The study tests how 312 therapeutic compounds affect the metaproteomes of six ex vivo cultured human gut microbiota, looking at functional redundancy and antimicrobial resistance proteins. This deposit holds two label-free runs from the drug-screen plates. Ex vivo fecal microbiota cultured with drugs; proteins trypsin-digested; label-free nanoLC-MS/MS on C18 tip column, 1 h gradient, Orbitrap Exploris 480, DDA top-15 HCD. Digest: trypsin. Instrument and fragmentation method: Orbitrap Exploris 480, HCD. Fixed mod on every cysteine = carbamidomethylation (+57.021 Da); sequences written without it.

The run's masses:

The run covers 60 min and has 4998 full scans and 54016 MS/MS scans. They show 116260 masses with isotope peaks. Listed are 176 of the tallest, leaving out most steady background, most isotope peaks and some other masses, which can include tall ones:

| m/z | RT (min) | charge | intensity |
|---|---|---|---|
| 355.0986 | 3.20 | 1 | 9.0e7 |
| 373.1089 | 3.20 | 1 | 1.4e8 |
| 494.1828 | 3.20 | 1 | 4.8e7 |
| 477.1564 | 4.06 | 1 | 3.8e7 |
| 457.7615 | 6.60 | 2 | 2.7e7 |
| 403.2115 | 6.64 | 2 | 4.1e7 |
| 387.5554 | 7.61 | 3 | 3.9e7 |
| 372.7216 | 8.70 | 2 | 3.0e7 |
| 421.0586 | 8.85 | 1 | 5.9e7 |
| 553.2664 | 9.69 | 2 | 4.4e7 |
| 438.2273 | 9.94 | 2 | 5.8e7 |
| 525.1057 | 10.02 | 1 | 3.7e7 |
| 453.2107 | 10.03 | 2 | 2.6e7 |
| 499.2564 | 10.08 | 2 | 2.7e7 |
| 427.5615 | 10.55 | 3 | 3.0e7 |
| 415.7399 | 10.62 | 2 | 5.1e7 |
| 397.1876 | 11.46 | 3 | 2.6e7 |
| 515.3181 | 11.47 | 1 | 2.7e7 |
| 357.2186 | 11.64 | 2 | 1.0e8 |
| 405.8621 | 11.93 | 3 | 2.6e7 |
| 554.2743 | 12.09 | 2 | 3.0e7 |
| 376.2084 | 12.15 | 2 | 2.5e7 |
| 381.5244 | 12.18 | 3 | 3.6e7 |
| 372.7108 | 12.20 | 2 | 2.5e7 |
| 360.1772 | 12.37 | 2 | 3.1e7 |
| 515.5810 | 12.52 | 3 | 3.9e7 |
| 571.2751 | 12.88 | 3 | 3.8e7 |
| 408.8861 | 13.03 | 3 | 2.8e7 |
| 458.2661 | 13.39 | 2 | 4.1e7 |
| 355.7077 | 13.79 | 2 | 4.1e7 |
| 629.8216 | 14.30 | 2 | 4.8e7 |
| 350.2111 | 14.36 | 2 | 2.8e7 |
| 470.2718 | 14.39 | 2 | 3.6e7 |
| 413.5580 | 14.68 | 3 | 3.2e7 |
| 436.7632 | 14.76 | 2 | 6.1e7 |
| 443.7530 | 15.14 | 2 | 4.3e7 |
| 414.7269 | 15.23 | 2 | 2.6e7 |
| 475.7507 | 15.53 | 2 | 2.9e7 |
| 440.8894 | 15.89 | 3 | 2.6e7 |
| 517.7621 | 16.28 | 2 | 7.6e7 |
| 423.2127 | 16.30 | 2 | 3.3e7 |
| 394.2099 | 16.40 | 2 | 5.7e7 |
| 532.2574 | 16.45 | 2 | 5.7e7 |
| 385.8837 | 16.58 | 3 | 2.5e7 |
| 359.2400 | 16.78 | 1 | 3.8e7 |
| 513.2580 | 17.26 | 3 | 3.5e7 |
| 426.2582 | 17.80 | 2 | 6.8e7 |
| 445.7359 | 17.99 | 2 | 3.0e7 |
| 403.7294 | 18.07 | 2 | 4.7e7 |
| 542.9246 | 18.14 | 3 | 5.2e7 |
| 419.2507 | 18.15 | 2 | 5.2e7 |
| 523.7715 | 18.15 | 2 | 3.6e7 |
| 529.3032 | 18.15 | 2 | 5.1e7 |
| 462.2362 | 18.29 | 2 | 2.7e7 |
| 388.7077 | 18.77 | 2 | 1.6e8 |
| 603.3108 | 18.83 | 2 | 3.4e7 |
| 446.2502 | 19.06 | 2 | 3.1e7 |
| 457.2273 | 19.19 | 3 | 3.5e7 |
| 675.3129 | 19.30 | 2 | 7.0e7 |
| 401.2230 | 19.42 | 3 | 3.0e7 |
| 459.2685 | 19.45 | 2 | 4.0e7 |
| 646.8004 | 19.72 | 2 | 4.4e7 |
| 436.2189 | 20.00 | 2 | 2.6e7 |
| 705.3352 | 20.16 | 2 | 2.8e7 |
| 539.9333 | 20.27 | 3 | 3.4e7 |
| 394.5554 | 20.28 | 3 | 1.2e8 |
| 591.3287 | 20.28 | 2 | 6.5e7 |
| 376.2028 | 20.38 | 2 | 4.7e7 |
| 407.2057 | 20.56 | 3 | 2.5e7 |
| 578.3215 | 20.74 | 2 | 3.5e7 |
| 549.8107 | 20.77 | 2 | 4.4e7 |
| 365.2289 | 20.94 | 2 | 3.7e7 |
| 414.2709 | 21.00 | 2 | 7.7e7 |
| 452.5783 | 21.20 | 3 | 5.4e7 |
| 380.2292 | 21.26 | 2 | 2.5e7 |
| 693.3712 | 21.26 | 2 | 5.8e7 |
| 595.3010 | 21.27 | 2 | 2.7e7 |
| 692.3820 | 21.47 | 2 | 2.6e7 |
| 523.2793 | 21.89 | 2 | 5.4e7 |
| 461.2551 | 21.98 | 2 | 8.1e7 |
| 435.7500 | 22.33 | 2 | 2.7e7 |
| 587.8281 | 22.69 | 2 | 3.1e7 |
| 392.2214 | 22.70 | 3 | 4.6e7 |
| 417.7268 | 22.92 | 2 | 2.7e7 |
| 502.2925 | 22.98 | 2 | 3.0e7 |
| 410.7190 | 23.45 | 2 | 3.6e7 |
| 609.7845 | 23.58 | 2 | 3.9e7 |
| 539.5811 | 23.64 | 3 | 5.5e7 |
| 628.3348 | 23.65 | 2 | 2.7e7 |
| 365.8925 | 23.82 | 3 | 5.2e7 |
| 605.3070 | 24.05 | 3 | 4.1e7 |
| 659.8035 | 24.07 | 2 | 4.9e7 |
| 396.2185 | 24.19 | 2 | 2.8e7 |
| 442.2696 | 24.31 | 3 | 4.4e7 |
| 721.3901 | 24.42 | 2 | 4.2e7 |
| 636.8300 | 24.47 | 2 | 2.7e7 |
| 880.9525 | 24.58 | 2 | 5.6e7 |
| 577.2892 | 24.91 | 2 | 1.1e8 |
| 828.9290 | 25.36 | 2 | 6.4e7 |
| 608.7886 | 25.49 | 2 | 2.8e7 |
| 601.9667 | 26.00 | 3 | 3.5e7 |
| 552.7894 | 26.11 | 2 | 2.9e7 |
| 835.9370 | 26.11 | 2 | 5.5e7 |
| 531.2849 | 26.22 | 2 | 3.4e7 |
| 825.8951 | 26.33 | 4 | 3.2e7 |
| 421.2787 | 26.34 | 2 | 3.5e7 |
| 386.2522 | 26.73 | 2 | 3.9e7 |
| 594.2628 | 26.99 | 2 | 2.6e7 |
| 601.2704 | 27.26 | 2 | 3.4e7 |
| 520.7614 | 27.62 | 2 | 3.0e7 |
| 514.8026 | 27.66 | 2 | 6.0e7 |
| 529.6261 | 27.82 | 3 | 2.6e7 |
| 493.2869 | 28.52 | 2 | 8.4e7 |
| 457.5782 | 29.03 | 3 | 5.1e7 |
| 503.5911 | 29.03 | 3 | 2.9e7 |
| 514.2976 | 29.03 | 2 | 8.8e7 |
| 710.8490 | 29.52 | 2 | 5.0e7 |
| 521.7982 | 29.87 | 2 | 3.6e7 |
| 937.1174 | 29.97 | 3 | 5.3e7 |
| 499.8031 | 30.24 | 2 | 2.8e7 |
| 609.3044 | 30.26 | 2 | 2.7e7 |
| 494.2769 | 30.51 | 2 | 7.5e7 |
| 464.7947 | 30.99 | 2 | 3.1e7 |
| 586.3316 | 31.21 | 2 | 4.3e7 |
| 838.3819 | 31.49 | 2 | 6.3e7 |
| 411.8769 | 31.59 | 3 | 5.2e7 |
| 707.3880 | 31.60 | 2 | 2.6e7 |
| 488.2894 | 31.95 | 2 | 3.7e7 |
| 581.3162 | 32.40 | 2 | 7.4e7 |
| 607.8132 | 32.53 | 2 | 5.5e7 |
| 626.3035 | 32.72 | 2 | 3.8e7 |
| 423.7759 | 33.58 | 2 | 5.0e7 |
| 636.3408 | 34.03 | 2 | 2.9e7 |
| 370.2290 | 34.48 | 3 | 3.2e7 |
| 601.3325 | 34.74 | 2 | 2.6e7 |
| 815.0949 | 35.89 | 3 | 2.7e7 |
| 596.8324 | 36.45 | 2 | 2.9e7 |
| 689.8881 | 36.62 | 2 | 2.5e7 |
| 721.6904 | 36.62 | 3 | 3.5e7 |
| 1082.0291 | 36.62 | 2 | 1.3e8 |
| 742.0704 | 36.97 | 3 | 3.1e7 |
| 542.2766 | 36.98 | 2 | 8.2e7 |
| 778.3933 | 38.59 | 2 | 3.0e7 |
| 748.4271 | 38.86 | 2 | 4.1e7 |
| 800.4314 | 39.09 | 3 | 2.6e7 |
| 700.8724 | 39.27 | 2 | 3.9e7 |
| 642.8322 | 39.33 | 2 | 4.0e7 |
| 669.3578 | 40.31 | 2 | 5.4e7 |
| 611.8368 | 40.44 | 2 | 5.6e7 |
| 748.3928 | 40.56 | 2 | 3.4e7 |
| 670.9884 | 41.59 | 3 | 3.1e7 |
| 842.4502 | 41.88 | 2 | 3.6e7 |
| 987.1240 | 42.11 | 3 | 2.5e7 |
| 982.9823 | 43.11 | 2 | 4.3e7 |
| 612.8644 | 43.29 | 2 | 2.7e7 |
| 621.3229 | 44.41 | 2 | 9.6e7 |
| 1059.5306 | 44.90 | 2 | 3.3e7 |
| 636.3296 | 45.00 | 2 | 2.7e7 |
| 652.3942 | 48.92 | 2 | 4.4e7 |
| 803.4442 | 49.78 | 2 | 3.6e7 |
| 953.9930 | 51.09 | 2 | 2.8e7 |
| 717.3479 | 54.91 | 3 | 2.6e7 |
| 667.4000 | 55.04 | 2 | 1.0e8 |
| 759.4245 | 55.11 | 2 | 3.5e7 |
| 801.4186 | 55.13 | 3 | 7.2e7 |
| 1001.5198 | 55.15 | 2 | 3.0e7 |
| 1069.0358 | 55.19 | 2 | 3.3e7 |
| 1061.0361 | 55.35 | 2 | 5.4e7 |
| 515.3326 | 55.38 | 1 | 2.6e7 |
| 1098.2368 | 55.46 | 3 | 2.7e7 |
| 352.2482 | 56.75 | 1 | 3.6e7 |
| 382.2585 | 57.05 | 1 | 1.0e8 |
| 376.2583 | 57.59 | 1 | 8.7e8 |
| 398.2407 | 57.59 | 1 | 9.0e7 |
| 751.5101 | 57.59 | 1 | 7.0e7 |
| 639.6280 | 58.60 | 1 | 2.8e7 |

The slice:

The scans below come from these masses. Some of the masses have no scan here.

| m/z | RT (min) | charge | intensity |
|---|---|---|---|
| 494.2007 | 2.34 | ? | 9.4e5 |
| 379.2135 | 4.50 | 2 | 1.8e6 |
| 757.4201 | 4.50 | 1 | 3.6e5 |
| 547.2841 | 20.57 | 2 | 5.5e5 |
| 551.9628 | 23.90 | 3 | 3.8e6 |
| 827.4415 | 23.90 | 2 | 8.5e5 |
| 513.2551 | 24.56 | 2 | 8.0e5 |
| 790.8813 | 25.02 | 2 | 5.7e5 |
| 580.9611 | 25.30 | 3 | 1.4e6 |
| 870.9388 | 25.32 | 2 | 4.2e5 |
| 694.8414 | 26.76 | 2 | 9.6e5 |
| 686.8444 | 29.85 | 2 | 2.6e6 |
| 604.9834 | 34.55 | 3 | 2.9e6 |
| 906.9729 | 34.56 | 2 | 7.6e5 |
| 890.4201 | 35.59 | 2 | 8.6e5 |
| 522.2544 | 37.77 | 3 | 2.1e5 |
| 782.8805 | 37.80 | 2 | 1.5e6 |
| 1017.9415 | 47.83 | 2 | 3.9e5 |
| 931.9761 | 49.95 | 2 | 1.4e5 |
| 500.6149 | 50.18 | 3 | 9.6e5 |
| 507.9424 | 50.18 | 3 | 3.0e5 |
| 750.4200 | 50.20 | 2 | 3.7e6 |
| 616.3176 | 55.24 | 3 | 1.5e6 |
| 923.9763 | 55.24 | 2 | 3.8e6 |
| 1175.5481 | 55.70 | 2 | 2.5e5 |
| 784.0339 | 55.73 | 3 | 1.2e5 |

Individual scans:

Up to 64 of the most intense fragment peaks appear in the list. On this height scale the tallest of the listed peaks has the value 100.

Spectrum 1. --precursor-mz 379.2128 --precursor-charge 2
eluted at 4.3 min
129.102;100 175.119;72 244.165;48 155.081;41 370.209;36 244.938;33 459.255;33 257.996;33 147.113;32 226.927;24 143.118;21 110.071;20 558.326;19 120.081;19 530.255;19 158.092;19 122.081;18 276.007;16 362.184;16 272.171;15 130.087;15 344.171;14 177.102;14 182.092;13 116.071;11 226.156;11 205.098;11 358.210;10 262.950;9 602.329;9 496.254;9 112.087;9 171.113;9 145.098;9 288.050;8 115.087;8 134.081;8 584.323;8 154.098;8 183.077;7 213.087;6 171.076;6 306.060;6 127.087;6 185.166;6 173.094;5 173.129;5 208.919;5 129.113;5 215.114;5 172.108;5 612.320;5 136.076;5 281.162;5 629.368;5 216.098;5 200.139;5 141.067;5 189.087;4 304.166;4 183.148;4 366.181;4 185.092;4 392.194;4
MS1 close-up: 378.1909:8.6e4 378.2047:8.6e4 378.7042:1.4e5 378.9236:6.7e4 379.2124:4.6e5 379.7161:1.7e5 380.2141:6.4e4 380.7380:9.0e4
Peaks accounted for:
ion	m/z
y_1 +K	147.113
y_2 +P	244.165
y_3 +N	358.210
y_4 +T	459.255
y_5 +V	558.326
y_6 +A	629.368
y_1-H2O	129.102
y_1-NH3	130.087
y_2-H2O	226.156
b_2-H2O	182.092
b_2-NH3	183.077
b_3-H2O	281.162
b_5-H2O	496.254
a_2	172.108
precursor-H2O++	370.209
Proposed peptides:
* QAVTNPK: 99%

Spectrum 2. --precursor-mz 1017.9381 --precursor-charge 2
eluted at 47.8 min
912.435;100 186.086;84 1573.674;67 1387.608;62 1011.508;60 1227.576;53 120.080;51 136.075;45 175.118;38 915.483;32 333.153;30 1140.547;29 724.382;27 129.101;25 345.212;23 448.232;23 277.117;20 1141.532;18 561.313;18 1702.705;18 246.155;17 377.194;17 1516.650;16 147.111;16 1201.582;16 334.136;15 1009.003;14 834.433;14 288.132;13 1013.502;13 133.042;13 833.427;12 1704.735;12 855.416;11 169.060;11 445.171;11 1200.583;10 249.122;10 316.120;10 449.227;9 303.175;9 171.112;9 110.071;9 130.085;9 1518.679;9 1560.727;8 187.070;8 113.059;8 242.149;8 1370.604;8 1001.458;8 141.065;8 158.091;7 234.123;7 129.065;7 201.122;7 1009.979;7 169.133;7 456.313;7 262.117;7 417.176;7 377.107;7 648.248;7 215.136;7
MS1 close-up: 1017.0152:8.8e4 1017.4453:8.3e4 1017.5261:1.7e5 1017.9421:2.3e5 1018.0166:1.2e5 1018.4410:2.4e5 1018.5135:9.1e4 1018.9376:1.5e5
Peaks accounted for:
ion	m/z
y_1 +R	175.118
y_2 +A	246.155
y_3 +M	377.194
y_4 +A	448.232
y_5 +L	561.313
y_6 +Y	724.382
y_7 +M	855.416
y_8 +G	912.435
y_9 +V	1011.508
y_10 +E	1140.547
y_11 +S	1227.576
y_12 +C	1387.608
y_13 +E	1516.650
y_14 +G	1573.674
y_15 +E	1702.705
b_2 +AN	186.086
b_3 +F	333.153
b_2-NH3	169.060
b_4-NH3	445.171
a_2	158.091
int EG	187.070
int NF-CO	234.123
int FE-CO	249.122
int NF	262.117
int FE	277.117
int FEG	334.136
int ECS	377.107
int EVGM	417.176
imm F	120.080
imm C(cam)	133.042
imm Y	136.075
Proposed peptides:
* ANFEGECSEVGMYLAMAR: 99%

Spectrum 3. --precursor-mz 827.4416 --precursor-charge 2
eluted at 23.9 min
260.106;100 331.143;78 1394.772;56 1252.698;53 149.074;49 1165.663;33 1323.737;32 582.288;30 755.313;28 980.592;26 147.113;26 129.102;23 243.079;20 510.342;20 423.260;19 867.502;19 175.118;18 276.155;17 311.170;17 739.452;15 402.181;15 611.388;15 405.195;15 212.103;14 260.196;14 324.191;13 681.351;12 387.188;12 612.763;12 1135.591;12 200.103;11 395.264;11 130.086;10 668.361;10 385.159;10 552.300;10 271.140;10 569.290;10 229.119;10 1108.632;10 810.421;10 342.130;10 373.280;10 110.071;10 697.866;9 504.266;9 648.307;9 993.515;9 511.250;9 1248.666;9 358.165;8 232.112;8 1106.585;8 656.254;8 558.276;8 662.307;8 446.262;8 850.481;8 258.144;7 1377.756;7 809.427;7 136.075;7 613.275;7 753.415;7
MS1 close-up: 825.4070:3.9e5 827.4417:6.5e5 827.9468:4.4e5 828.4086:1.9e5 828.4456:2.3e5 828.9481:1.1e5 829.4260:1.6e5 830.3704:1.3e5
Peaks accounted for:
ion	m/z
y_1 +K	147.113
y_2 +L	260.196
y_3 +L	373.280
y_4 +H	510.342
y_5 +T	611.388
y_6 +Q	739.452
y_7 +Q	867.502
y_8 +L	980.592
y_10 +GQ	1165.663
y_11 +S	1252.698
y_12 +A	1323.737
y_13 +A	1394.772
b_2 +MQ	260.106
b_3 +A	331.143
b_4 +A	402.181
y_1-H2O	129.102
y_1-NH3	130.086
y_7-NH3	850.481
y_13-NH3	1377.756
b_2-NH3	243.079
a_2	232.112
int QA	200.103
int QAA	271.140
imm H	110.071
Proposed peptides:
* MQAASGQLQQTHLLK: 99%

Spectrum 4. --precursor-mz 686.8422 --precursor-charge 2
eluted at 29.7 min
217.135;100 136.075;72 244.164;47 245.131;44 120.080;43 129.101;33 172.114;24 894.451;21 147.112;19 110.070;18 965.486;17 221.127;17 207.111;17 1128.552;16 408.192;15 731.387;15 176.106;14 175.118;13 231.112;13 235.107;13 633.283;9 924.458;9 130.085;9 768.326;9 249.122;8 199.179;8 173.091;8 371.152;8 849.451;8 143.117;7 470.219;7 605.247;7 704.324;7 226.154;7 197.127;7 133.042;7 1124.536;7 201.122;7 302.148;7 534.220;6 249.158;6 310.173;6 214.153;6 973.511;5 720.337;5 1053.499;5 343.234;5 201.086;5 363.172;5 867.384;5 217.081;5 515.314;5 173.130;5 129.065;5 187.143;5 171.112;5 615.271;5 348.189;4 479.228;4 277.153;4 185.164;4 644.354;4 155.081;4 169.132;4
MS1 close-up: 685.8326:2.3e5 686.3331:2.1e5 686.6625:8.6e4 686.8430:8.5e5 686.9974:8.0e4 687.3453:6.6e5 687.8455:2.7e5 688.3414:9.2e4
Peaks accounted for:
ion	m/z
y_1 +K	147.112
y_2 +P	244.164
y_3 +V	343.234
y_5 +AT	515.314
y_6 +E	644.354
y_7 +S	731.387
y_8 +Y	894.451
y_9 +A	965.486
y_10 +Y	1128.552
b_2 +ML	245.131
b_3 +Y	408.192
b_4 +A	479.228
y_1-H2O	129.101
y_1-NH3	130.085
y_2-H2O	226.154
a_2	217.135
int AT-H2O	155.081
int VP-CO	169.132
int AT	173.091
int VP	197.127
int EA	201.086
int TV	201.122
int YA-CO	207.111
int SE	217.081
int YA	235.107
int LY-CO	249.158
int LY	277.153
int LYA	348.189
imm Y	136.075
Proposed peptides:
* MLYAYSEATVPK: 99%

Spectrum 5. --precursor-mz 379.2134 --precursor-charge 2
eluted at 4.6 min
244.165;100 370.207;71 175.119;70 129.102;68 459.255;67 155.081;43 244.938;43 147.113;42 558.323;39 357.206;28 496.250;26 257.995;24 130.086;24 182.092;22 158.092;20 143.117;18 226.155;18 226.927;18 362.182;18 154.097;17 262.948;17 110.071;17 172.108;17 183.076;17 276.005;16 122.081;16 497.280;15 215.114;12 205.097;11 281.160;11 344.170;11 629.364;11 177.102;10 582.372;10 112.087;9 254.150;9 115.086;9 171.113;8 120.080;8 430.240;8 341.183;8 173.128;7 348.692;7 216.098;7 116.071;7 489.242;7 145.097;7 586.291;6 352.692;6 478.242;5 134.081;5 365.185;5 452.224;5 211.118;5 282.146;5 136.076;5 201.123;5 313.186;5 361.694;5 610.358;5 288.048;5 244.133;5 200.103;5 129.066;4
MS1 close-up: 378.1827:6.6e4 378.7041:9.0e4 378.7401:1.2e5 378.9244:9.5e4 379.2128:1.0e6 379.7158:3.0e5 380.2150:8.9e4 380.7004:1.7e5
The same precursor as scan 1 and at about the same time. The peaks in common include scan 1's y_1, y_2, y_4, y_5 and y_6.
Peaks accounted for:
ion	m/z
y_1 +K	147.113
y_2 +P	244.165
y_4 +TN	459.255
y_5 +V	558.323
y_6 +A	629.364
b_2 +QA	200.103
y_1-H2O	129.102
y_1-NH3	130.086
y_2-H2O	226.155
y_3-NH3	341.183
b_2-H2O	182.092
b_2-NH3	183.076
b_3-H2O	281.160
b_3-NH3	282.146
b_5-H2O	496.250
a_2	172.108
precursor-H2O++	370.207
int AV-CO	143.117
int AV	171.113
int VT-CO	173.128
int VT	201.123
int TN	216.098
Proposed peptides:
* QAVTNPK: 95%

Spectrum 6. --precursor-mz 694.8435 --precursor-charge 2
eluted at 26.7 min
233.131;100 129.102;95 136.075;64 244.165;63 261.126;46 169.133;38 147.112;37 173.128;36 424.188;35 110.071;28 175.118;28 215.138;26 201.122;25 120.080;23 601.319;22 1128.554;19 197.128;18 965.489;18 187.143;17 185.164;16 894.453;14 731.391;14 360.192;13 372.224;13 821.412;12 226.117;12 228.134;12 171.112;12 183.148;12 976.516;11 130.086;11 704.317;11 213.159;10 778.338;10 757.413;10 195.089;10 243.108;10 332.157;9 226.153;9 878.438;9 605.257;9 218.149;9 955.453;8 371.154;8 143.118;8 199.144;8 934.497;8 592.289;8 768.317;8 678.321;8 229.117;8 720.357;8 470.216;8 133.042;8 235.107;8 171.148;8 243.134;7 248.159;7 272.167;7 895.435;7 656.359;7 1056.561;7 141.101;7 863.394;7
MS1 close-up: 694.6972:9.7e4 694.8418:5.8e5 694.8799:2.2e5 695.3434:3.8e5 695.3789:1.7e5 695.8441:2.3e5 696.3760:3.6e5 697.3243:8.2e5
Against scan 4, this peptide measures about 16.00 Da heavier. The peaks in common include that scan's y_1, y_2, y_7, y_8, y_9 and y_10. Shifted by that mass: scan 4's b_2 to 261.126, b_3 to 424.188.
Peaks accounted for:
ion	m/z
y_1 +K	147.112
y_2 +P	244.165
y_7	731.391
y_8 +Y	894.453
y_9 +A	965.489
y_10 +Y	1128.554
b_2 +M(ox)L	261.126
b_3 +Y	424.188
y_1-H2O	129.102
y_1-NH3	130.086
y_2-H2O	226.153
b_2-CH4SO	197.128
b_3-CH4SO	360.192
a_2	233.131
imm Y	136.075
Proposed peptides:
* M(ox)LYAYSEATVPK: 99%

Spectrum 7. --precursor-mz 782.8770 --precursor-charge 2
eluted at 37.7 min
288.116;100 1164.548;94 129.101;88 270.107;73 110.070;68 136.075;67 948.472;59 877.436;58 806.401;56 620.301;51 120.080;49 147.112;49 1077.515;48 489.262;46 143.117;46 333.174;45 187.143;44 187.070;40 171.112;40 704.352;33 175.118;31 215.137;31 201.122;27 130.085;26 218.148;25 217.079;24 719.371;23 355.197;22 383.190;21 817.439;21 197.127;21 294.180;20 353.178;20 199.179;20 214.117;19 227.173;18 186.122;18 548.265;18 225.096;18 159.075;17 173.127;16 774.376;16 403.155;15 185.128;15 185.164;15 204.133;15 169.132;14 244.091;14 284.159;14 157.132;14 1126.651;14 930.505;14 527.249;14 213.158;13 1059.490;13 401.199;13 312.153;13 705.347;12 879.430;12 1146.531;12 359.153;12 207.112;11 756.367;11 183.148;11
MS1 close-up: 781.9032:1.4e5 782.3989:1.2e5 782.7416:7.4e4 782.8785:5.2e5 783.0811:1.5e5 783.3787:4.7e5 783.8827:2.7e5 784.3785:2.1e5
Peaks accounted for:
ion	m/z
y_1 +K	147.112
y_2 +A	218.148
y_3 +D	333.174
y_5 +GV	489.262
y_6 +M	620.301
y_7 +V	719.371
y_8 +S	806.401
y_9 +A	877.436
y_10 +A	948.472
y_11 +E	1077.515
y_12 +S	1164.548
b_2 +AD	187.070
b_3 +T	288.116
b_4 +L	401.199
y_1-H2O	129.101
y_1-NH3	130.085
y_2-NH3	201.122
y_12-H2O	1146.531
b_3-H2O	270.107
b_4-H2O	383.190
a_2	159.075
int TL-CO	187.143
int TL-H2O	197.127
int TL	215.137
int DT	217.079
int SEAA	359.153
Proposed peptides:
* ADTLSEAASVMGVDAK: 99%

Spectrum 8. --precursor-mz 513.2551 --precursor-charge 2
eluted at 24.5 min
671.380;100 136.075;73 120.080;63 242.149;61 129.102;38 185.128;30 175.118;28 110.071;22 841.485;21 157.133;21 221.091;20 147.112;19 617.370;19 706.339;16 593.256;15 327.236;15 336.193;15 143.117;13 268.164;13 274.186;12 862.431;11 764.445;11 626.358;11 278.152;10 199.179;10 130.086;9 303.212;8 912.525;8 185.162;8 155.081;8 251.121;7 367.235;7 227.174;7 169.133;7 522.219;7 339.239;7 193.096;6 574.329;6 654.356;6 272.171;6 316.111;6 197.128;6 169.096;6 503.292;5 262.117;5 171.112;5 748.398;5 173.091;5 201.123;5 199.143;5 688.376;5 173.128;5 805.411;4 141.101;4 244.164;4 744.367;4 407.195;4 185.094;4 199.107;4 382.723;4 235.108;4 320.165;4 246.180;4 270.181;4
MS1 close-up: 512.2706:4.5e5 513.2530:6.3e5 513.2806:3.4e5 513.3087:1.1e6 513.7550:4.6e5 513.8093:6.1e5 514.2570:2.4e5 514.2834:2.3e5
Peaks accounted for:
ion	m/z
y_1 +K	147.112
y_2 +M	278.152
y_3 +E	407.195
y_4 +D	522.219
y_5 +A	593.256
y_6 +I	706.339
y_7 +V	805.411
y_8 +G	862.431
b_2 +YG	221.091
y_1-H2O	129.102
y_1-NH3	130.086
a_2	193.096
int GVI	270.181
int ADE	316.111
imm Y	136.075
Proposed peptides:
* YGVIADEMK: 99%

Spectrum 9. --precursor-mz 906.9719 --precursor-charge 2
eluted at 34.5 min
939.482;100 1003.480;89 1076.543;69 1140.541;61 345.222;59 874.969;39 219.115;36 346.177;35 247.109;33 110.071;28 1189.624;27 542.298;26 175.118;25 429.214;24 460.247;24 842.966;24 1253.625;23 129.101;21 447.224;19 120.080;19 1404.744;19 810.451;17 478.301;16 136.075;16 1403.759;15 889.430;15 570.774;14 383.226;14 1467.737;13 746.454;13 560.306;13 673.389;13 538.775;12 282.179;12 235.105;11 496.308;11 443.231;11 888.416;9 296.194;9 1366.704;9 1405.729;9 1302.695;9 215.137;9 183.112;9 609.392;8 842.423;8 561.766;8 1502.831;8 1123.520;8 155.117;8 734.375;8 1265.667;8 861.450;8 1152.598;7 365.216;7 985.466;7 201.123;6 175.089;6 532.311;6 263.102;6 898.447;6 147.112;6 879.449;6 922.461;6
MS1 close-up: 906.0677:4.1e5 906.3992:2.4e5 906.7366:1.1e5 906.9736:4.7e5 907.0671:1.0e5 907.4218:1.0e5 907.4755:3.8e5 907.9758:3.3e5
Peaks accounted for:
ion	m/z
y_1 +R	175.118
y_3 +GL	345.222
y_4 +D	460.247
y_9	1003.480
y_10 +H	1140.541
y_10++	570.774
y_11 +I	1253.625
y_12 +L	1366.704
y_13 +T	1467.737
y_13++	734.375
b_2 +M(ox)V	247.109
b_3 +V	346.177
b_4 +T	447.224
b_5 +L	560.306
b_6 +I	673.389
b_7 +H	810.451
y_8-H2O	888.416
y_9-CH4SO	939.482
y_9-H2O	985.466
y_10-CH4SO	1076.543
y_10-NH3	1123.520
y_10-CH4SO++	538.775
y_10-H2O++	561.766
y_11-CH4SO	1189.624
y_13-CH4SO	1403.759
y_14-CH4SO	1502.831
b_2-CH4SO	183.112
b_3-CH4SO	282.179
b_4-CH4SO	383.226
b_4-H2O	429.214
b_5-CH4SO	496.308
b_5-H2O	542.298
b_6-CH4SO	609.392
b_7-CH4SO	746.454
a_2	219.115
a_5	532.311
precursor-CH4SO++	874.969
precursor-NH3++	898.447
int VT	201.123
int TL	215.137
imm H	110.071
Proposed peptides:
* M(ox)VVTLIHPIAM(ox)DDGLR: 99%

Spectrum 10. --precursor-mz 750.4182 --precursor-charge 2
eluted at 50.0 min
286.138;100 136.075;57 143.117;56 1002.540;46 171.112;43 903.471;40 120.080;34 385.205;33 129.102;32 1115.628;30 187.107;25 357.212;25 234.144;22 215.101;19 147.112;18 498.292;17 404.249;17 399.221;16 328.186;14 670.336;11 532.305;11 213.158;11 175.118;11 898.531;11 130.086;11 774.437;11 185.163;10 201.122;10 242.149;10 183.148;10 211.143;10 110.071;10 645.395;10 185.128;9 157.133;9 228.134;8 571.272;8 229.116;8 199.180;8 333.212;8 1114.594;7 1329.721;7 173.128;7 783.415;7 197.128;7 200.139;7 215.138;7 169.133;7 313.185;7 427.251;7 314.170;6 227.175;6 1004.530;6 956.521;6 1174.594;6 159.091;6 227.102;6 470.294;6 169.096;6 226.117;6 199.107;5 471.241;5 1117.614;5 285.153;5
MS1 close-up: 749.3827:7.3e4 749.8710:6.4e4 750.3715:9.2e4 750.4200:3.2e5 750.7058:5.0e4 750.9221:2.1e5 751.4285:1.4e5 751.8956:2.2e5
Peaks accounted for:
ion	m/z
y_1 +K	147.112
y_2 +S	234.144
y_3 +V	333.212
y_4 +A	404.249
y_5 +Q	532.305
y_6 +L	645.395
y_7 +E	774.437
y_8 +E	903.471
y_9 +V	1002.540
y_10 +L	1115.628
y_12 +DV	1329.721
b_2 +AV	171.112
b_3 +D	286.138
b_4 +V	385.205
b_5 +L	498.292
y_1-H2O	129.102
y_1-NH3	130.086
a_2	143.117
a_4	357.212
a_5	470.294
int VS-H2O	169.096
int VL-CO	185.163
int VS	187.107
int VE-CO	201.122
int VL	213.158
int VD	215.101
int VE	229.116
int LQ	242.149
int LQA	313.185
int VDV	314.170
int DVL	328.186
int VDVL	427.251
int LVEE	471.241
Proposed peptides:
* AVDVLVEELQAVSK: 99%

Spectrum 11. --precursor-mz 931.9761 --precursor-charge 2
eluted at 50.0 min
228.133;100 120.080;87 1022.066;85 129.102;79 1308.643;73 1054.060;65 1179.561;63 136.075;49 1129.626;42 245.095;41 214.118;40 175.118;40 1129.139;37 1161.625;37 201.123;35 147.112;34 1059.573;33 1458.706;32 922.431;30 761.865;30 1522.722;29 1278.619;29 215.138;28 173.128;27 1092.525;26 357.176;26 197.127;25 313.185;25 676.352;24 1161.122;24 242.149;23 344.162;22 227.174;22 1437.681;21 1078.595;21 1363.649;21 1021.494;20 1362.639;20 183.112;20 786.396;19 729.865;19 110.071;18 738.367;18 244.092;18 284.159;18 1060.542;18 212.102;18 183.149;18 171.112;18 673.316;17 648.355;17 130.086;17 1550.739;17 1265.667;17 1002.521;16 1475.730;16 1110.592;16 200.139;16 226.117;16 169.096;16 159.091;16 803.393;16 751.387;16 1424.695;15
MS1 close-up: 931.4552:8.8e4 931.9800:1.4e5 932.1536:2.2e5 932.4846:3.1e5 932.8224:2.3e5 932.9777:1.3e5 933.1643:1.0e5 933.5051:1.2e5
Peaks accounted for:
ion	m/z
y_1 +R	175.118
y_6	676.352
y_8 +MD	922.431
y_9 +V	1021.494
y_10 +A	1092.525
y_11 +S	1179.561
y_12 +V	1278.619
y_14 +PM(ox)	1522.722
y_14++	761.865
b_2 +IN	228.133
y_14-CH4SO++	729.865
a_2	200.139
int PM(ox)V	344.162
Proposed peptides:
* INIPM(ox)VSAVMDTVTEAR: 99%

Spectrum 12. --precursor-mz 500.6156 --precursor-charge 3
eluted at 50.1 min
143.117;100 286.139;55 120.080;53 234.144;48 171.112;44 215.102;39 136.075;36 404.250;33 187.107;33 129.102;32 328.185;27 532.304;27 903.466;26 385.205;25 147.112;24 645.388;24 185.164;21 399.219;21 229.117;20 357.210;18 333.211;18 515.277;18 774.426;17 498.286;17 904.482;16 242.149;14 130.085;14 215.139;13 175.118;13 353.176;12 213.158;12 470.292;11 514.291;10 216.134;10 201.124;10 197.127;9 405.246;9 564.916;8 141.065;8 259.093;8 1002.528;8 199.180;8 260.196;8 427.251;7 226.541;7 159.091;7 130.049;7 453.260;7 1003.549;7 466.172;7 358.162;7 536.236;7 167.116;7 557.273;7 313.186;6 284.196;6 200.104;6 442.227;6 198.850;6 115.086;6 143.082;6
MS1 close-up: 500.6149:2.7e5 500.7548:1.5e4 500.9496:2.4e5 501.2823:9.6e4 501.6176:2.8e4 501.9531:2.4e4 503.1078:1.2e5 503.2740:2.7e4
Same neutral mass as scan 10, at another charge and at about the same time. Shared peaks include that scan's y_2, y_3, y_4, y_5, y_6, y_7, y_8 and y_9.
Peaks accounted for:
ion	m/z
y_1 +K	147.112
y_2 +S	234.144
y_3 +V	333.211
y_4 +A	404.250
y_5 +Q	532.304
y_6 +L	645.388
y_7 +E	774.426
y_8 +E	903.466
y_9 +V	1002.528
b_2 +AV	171.112
b_3 +D	286.139
b_4 +V	385.205
b_5 +L	498.286
y_1-H2O	129.102
y_1-NH3	130.085
y_2-H2O	216.134
y_5-H2O	514.291
y_5-NH3	515.277
a_2	143.117
a_4	357.210
a_5	470.292
int VL-CO	185.164
int VS	187.107
int VE-CO	201.124
int VL	213.158
int VD	215.102
int VE	229.117
int LQ	242.149
int EE	259.093
int LQA	313.186
int DVL	328.185
int VDVL	427.251
int ELQA	442.227
Proposed peptides:
* AVDVLVEELQAVSK: 99%

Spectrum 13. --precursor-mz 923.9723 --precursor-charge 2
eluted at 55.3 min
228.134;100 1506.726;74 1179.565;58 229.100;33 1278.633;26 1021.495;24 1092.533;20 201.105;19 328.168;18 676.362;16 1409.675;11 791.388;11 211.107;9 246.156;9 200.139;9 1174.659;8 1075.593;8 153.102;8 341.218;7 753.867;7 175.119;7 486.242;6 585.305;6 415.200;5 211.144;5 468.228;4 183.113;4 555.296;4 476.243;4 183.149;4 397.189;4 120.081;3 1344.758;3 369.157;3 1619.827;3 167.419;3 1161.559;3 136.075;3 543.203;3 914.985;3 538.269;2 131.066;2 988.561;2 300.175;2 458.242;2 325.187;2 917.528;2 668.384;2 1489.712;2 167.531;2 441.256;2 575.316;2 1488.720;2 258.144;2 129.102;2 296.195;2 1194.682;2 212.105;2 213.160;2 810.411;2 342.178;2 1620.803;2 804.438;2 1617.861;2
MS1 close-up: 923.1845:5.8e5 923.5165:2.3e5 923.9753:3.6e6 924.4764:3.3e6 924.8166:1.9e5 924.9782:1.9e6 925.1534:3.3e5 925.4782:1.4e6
Compared with scan 11, this peptide measures about 16.01 Da lighter. Shared peaks include scan 11's b_2, y_1, y_6, y_9, y_10, y_11 and y_12. Moved by the same mass, divided by the ion's charge: that scan's y_14 to 1506.726, y_14++ to 753.867.
Peaks accounted for:
ion	m/z
y_1 +R	175.119
y_2 +A	246.156
y_4 +TE	476.243
y_5 +V	575.316
y_6 +T	676.362
y_7 +D	791.388
y_9 +VM	1021.495
y_10 +A	1092.533
y_11 +S	1179.565
y_12 +V	1278.633
y_13 +M	1409.675
y_14 +P	1506.726
y_14++	753.867
y_15++ +I	810.411
b_2 +IN	228.134
b_3 +I	341.218
b_6 +PMV	668.384
y_11-H2O	1161.559
y_14-H2O	1488.720
y_14-NH3	1489.712
b_2-NH3	211.107
a_2	200.139
int IP-CO	183.149
int PM-CO	201.105
int IP	211.144
int PM	229.100
int VSA	258.144
int NIP	325.187
int PMV	328.168
int PMVS	415.200
int IPMV	441.256
int PMVSAV	585.305
Proposed peptides:
* INIPMVSAVMDTVTEAR: 99%

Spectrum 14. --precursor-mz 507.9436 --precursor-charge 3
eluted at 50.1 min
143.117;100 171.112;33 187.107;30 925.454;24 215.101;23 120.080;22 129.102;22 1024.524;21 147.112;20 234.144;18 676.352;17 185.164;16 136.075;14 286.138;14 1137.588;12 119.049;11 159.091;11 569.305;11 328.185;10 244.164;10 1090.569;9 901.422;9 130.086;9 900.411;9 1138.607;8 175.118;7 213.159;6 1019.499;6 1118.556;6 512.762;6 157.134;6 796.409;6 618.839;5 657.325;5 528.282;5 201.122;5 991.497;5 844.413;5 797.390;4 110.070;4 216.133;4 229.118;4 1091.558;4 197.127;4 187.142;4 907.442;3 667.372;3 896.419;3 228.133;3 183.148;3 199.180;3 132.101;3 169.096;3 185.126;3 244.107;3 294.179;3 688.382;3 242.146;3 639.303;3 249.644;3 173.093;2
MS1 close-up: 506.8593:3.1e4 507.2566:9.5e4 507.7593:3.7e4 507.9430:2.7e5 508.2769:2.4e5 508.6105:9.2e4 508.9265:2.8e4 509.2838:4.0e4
Compared with scan 12, the neutral mass is about 21.98 Da heavier. The peaks in common include scan 12's b_2, b_3, y_1 and y_2. Shifted by that mass: scan 12's y_7 to 796.409, y_8 to 925.454, y_9 to 1024.524.
Peaks accounted for:
ion	m/z
y_1 +K	147.112
y_2 +S	234.144
y_7	796.409
y_8 +E	925.454
y_9 +V	1024.524
y_9++	512.762
y_10 +L	1137.588
y_10++	569.305
y_11++ +V	618.839
y_12++ +D	676.352
b_2 +AV	171.112
b_3 +D	286.138
b_10	1118.556
y_1-H2O	129.102
y_1-NH3	130.086
y_2-H2O	216.133
y_8-H2O	907.442
a_2	143.117
a_10	1090.569
int VS-H2O	169.096
int VL-CO	185.164
int VS	187.107
int VE-CO	201.122
int VL	213.159
int VD	215.101
int VE	229.118
int LQ	242.146
int DVL	328.185
Proposed peptides:
* AVDVLVEELQAVSK with a sodium ion in place of a proton (+21.982 Da) (unlocalised): 90%

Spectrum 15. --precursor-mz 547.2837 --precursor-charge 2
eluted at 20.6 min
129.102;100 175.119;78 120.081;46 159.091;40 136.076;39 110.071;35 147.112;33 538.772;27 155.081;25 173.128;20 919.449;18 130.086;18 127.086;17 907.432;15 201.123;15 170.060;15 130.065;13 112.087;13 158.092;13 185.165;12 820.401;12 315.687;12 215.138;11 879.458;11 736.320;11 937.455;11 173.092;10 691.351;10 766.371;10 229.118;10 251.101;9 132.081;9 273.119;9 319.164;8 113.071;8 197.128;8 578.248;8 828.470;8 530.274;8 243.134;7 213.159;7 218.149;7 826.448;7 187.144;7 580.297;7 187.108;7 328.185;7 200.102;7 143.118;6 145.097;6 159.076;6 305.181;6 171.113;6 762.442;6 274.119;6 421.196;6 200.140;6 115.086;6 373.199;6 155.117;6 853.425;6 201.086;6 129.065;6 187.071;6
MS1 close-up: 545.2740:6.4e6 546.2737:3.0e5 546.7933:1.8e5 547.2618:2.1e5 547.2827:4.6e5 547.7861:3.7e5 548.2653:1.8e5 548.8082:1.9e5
Peaks accounted for:
ion	m/z
y_1 +R	175.119
y_7	937.455
b_4	578.248
b_5 +I	691.351
b_7 +LD	919.449
y_1-NH3	158.092
y_2-NH3	273.119
precursor-NH3++	538.772
imm R-NH3	112.087
imm Y	136.076
Proposed peptides:
* RYEEILDR: 98%

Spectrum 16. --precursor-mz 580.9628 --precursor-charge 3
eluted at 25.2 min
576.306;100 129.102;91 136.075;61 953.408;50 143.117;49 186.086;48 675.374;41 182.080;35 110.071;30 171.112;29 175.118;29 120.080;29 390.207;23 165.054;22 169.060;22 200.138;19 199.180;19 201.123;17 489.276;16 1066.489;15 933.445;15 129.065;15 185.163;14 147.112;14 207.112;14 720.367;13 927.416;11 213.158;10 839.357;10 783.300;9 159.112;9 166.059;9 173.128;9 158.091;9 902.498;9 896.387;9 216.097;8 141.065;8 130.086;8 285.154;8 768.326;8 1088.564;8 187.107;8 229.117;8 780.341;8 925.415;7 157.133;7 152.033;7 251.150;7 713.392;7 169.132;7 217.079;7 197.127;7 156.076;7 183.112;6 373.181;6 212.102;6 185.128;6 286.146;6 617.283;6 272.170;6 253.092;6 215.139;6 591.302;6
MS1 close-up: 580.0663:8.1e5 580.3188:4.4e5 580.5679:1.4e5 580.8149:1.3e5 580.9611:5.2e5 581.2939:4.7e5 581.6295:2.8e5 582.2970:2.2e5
Peaks accounted for:
ion	m/z
y_1 +R	175.118
y_3 +SQ	390.207
y_4 +V	489.276
y_5 +S	576.306
y_6 +V	675.374
y_8 +NI	902.498
y_10 +DA	1088.564
b_2 +AV	171.112
b_7	768.326
b_8 +A	839.357
b_9 +N	953.408
b_10 +I	1066.489
y_1-NH3	158.091
y_2-NH3	286.146
y_3-NH3	373.181
a_2	143.117
a_9	925.415
imm H	110.071
Proposed peptides:
* AVVMDHDANIVSVSQR: 99%

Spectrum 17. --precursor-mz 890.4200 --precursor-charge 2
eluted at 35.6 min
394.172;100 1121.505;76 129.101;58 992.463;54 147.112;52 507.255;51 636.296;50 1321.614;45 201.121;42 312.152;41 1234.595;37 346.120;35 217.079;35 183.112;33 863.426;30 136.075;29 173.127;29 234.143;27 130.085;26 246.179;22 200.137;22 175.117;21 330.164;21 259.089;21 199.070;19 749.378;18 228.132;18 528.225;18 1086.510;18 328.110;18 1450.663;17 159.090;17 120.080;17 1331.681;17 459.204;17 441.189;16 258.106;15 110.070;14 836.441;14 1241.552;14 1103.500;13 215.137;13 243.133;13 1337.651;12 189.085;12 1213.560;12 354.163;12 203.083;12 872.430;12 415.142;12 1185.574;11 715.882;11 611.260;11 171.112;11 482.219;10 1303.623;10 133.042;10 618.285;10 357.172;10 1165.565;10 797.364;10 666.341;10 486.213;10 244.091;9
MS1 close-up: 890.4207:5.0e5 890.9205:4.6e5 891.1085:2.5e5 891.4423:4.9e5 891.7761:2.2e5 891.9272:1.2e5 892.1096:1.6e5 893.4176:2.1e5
Peaks accounted for:
ion	m/z
y_1 +K	147.112
y_2 +S	234.143
y_3 +C	394.172
y_4 +I	507.255
y_5 +E	636.296
y_6 +I	749.378
y_7 +N	863.426
y_8 +E	992.463
y_9 +E	1121.505
y_10 +L	1234.595
y_11 +S	1321.614
y_12 +E	1450.663
b_2 +LS	201.121
b_3 +E	330.164
b_4 +E	459.204
y_1-H2O	129.101
y_1-NH3	130.085
y_5-H2O	618.285
y_9-H2O	1103.500
b_2-H2O	183.112
b_3-H2O	312.152
b_5-H2O	528.225
a_2	173.127
int SE-CO	189.085
int SE-H2O	199.070
int NI-CO	200.137
int LE-CO	215.137
int SE	217.079
int NI	228.132
int LE	243.133
int EN	244.091
int EE	259.089
int SEE-H2O	328.110
int SEE	346.120
int ENI	357.172
int LEEN	486.213
imm C(cam)	133.042
Proposed peptides:
* LSEESLEENIEICSK: 99%

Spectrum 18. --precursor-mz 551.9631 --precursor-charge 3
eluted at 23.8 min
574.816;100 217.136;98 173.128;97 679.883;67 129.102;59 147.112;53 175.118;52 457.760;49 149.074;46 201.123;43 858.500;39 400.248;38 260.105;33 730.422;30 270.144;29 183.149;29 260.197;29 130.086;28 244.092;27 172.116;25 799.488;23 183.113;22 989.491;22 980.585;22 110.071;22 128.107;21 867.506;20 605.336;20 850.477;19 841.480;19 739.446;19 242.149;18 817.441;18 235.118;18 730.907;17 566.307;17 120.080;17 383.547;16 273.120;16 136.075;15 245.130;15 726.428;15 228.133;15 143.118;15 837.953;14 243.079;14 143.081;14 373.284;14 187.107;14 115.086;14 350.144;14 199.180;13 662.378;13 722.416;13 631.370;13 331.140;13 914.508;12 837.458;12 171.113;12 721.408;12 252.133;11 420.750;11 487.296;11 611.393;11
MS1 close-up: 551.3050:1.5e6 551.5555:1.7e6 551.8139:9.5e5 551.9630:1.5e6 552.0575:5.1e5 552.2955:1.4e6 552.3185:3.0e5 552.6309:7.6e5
The same neutral mass as scan 3, in a different charge state and at about the same time. Recurring here: that scan's b_3, y_1, y_2, y_3, y_5, y_6, y_7 and y_8.
Peaks accounted for:
ion	m/z
y_1 +K	147.112
y_2 +L	260.197
y_3 +L	373.284
y_5 +TH	611.393
y_6 +Q	739.446
y_7 +Q	867.506
y_8 +L	980.585
y_12++	662.378
b_2 +MQ	260.105
b_3 +A	331.140
y_1-H2O	129.102
y_1-NH3	130.086
y_6-NH3	722.416
y_7-NH3	850.477
y_10-NH3++	574.816
b_2-NH3	243.079
int SGQ	273.120
imm H	110.071
Proposed peptides:
* MQAASGQLQQTHLLK: 99%

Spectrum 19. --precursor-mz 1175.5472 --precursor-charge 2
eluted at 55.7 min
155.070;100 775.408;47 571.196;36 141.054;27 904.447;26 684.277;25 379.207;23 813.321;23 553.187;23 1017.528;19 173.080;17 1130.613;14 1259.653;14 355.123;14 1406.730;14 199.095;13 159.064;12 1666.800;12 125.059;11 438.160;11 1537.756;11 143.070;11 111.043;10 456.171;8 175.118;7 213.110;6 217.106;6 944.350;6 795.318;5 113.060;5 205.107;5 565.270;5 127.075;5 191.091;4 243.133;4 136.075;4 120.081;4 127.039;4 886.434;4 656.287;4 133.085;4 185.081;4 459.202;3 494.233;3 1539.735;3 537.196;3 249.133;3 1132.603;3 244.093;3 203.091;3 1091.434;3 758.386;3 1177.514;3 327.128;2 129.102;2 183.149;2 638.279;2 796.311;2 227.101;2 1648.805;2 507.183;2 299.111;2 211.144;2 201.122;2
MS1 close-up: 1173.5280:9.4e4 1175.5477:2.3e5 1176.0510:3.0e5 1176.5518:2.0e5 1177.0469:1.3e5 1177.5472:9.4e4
Peaks accounted for:
ion	m/z
y_1 +R	175.118
y_3 +GF	379.207
y_4 +D	494.233
y_5 +A	565.270
y_7 +PI	775.408
y_8 +E	904.447
y_9 +L	1017.528
y_10 +L	1130.613
y_11 +E	1259.653
y_12 +F	1406.730
y_13 +M	1537.756
y_14 +E	1666.800
b_3 +(pyro)-QDQ	355.123
b_4 +T	456.171
b_5 +D	571.196
b_6 +I	684.277
b_7 +E	813.321
b_8 +M	944.350
b_9 +F	1091.434
y_7-NH3	758.386
y_8-H2O	886.434
y_14-H2O	1648.805
b_4-H2O	438.160
b_5-H2O	553.187
b_7-H2O	795.318
a_3	327.128
a_6	656.287
int PI-CO	183.149
int PI	211.144
int EP	227.101
int IE	243.133
int DQ	244.093
int TDIE	459.202
int EMFE	537.196
imm F	120.081
Proposed peptides:
* (pyro)-QDQTDIEMFELLEPIADGFR: 99%

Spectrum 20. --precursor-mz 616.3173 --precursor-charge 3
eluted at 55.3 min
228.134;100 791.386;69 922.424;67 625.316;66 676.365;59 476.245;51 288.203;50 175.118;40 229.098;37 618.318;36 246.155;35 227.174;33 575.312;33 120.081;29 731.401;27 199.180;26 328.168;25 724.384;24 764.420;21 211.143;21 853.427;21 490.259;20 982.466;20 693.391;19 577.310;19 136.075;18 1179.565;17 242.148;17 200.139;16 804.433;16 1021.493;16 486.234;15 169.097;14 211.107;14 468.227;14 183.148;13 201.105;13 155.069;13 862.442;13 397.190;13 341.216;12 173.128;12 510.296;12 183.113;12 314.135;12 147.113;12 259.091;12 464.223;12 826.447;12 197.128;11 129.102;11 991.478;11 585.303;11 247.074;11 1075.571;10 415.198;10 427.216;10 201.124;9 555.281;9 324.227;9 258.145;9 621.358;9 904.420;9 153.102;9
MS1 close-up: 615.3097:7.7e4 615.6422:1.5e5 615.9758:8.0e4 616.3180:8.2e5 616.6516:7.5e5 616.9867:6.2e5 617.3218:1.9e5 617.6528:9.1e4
The same neutral mass as scan 13, in a different charge state and at about the same time. Shared peaks include that scan's y_1, y_2, y_4, y_5, y_6, y_7, y_9 and y_11.
Peaks accounted for:
ion	m/z
y_1 +R	175.118
y_2 +A	246.155
y_4 +TE	476.245
y_5 +V	575.312
y_6 +T	676.365
y_7 +D	791.386
y_8 +M	922.424
y_9 +V	1021.493
y_11 +SA	1179.565
b_2 +IN	228.134
b_3 +I	341.216
b_8	826.447
y_8-H2O	904.420
b_2-NH3	211.107
a_2	200.139
int VSA	258.145
int PMV	328.168
int PMVS	415.198
int PMVSA	486.234
int PMVSAV	585.303
Proposed peptides:
* INIPMVSAVMDTVTEAR: 99%

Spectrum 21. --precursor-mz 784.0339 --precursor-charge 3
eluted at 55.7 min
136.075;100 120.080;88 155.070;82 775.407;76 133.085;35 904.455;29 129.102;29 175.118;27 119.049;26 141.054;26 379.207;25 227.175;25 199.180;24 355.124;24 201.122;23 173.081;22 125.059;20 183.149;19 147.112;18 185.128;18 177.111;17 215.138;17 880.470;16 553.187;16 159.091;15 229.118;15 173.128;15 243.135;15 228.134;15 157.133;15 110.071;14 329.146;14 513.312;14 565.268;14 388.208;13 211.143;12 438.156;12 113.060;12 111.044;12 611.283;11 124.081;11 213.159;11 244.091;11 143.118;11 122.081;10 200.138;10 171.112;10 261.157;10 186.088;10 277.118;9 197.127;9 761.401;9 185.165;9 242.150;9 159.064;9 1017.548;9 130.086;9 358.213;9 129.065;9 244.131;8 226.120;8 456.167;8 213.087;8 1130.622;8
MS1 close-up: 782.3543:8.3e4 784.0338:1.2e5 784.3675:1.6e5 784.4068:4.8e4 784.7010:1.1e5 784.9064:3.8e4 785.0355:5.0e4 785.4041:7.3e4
Same neutral mass as scan 19, in a different charge state and at about the same time. Shared peaks include that scan's b_4, y_1, y_3, y_5, y_7, y_8, y_9 and y_10.
Peaks accounted for:
ion	m/z
y_1 +R	175.118
y_3 +GF	379.207
y_5 +AD	565.268
y_7 +PI	775.407
y_7++	388.208
y_8 +E	904.455
y_9 +L	1017.548
y_10 +L	1130.622
b_3 +(pyro)-QDQ	355.124
b_4 +T	456.167
b_4-H2O	438.156
b_5-H2O	553.187
int ADG	244.091
imm F	120.080
Proposed peptides:
* (pyro)-QDQTDIEMFELLEPIADGFR: 90%

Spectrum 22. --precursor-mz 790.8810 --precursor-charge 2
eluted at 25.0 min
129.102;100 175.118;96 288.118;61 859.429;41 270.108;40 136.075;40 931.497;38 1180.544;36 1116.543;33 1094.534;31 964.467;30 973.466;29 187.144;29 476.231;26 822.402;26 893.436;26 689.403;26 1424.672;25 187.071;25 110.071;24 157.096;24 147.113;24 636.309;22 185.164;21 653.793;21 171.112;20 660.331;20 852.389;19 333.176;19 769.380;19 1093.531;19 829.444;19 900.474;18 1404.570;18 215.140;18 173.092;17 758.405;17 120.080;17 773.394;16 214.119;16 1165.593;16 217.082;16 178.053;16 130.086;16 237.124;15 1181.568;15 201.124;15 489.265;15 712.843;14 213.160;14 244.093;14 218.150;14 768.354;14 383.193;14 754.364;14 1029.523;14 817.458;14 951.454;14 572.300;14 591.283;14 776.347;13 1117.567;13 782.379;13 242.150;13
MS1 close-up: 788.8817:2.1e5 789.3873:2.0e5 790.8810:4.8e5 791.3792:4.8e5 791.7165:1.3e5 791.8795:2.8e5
Against scan 7, this peptide measures about 16.01 Da heavier. The peaks in common include that scan's b_2, b_3, y_1, y_2, y_3 and y_5. Moved by the same mass: scan 7's y_6 to 636.309, y_8 to 822.402, y_9 to 893.436, y_10 to 964.467, y_11 to 1093.531.
Peaks accounted for:
ion	m/z
y_1 +K	147.113
y_2 +A	218.150
y_3 +D	333.176
y_5 +GV	489.265
y_6 +M(ox)	636.309
y_8 +SV	822.402
y_9 +A	893.436
y_10 +A	964.467
y_11 +E	1093.531
y_12 +S	1180.544
b_2 +AD	187.071
b_3 +T	288.118
y_1-H2O	129.102
y_1-NH3	130.086
y_2-NH3	201.124
y_6-CH4SO	572.300
y_8-CH4SO	758.405
y_9-CH4SO	829.444
y_10-CH4SO	900.474
y_11-CH4SO	1029.523
y_12-CH4SO	1116.543
b_3-H2O	270.108
b_4-H2O	383.193
Proposed peptides:
* ADTLSEAASVM(ox)GVDAK: 99%

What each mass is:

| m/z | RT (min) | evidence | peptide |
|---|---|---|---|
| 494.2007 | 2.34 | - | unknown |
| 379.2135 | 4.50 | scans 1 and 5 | QAVTNPK |
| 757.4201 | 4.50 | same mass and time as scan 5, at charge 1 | QAVTNPK |
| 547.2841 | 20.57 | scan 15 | RYEEILDR |
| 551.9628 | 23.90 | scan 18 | MQAASGQLQQTHLLK |
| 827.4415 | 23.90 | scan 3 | MQAASGQLQQTHLLK |
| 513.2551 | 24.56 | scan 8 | YGVIADEMK |
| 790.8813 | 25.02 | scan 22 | ADTLSEAASVM(ox)GVDAK |
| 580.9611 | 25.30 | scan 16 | AVVMDHDANIVSVSQR |
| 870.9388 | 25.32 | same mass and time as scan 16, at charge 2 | AVVMDHDANIVSVSQR |
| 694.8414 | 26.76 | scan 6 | M(ox)LYAYSEATVPK |
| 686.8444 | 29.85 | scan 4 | MLYAYSEATVPK |
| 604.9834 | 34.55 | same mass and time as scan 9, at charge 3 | M(ox)VVTLIHPIAM(ox)DDGLR |
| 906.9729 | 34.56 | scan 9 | M(ox)VVTLIHPIAM(ox)DDGLR |
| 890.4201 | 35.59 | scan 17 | LSEESLEENIEICSK |
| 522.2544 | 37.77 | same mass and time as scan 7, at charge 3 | ADTLSEAASVMGVDAK |
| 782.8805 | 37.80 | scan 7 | ADTLSEAASVMGVDAK |
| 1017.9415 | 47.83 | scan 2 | ANFEGECSEVGMYLAMAR |
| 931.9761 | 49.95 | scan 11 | INIPM(ox)VSAVMDTVTEAR |
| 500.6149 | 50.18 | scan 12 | AVDVLVEELQAVSK |
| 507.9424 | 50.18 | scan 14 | AVDVLVEELQAVSK and a sodium ion in place of a proton (+21.982 Da), position not fixed by the fragments |
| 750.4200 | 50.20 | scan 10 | AVDVLVEELQAVSK |
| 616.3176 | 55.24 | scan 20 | INIPMVSAVMDTVTEAR |
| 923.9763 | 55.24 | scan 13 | INIPMVSAVMDTVTEAR |
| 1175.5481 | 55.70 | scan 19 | (pyro)-QDQTDIEMFELLEPIADGFR |
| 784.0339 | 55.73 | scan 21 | (pyro)-QDQTDIEMFELLEPIADGFR |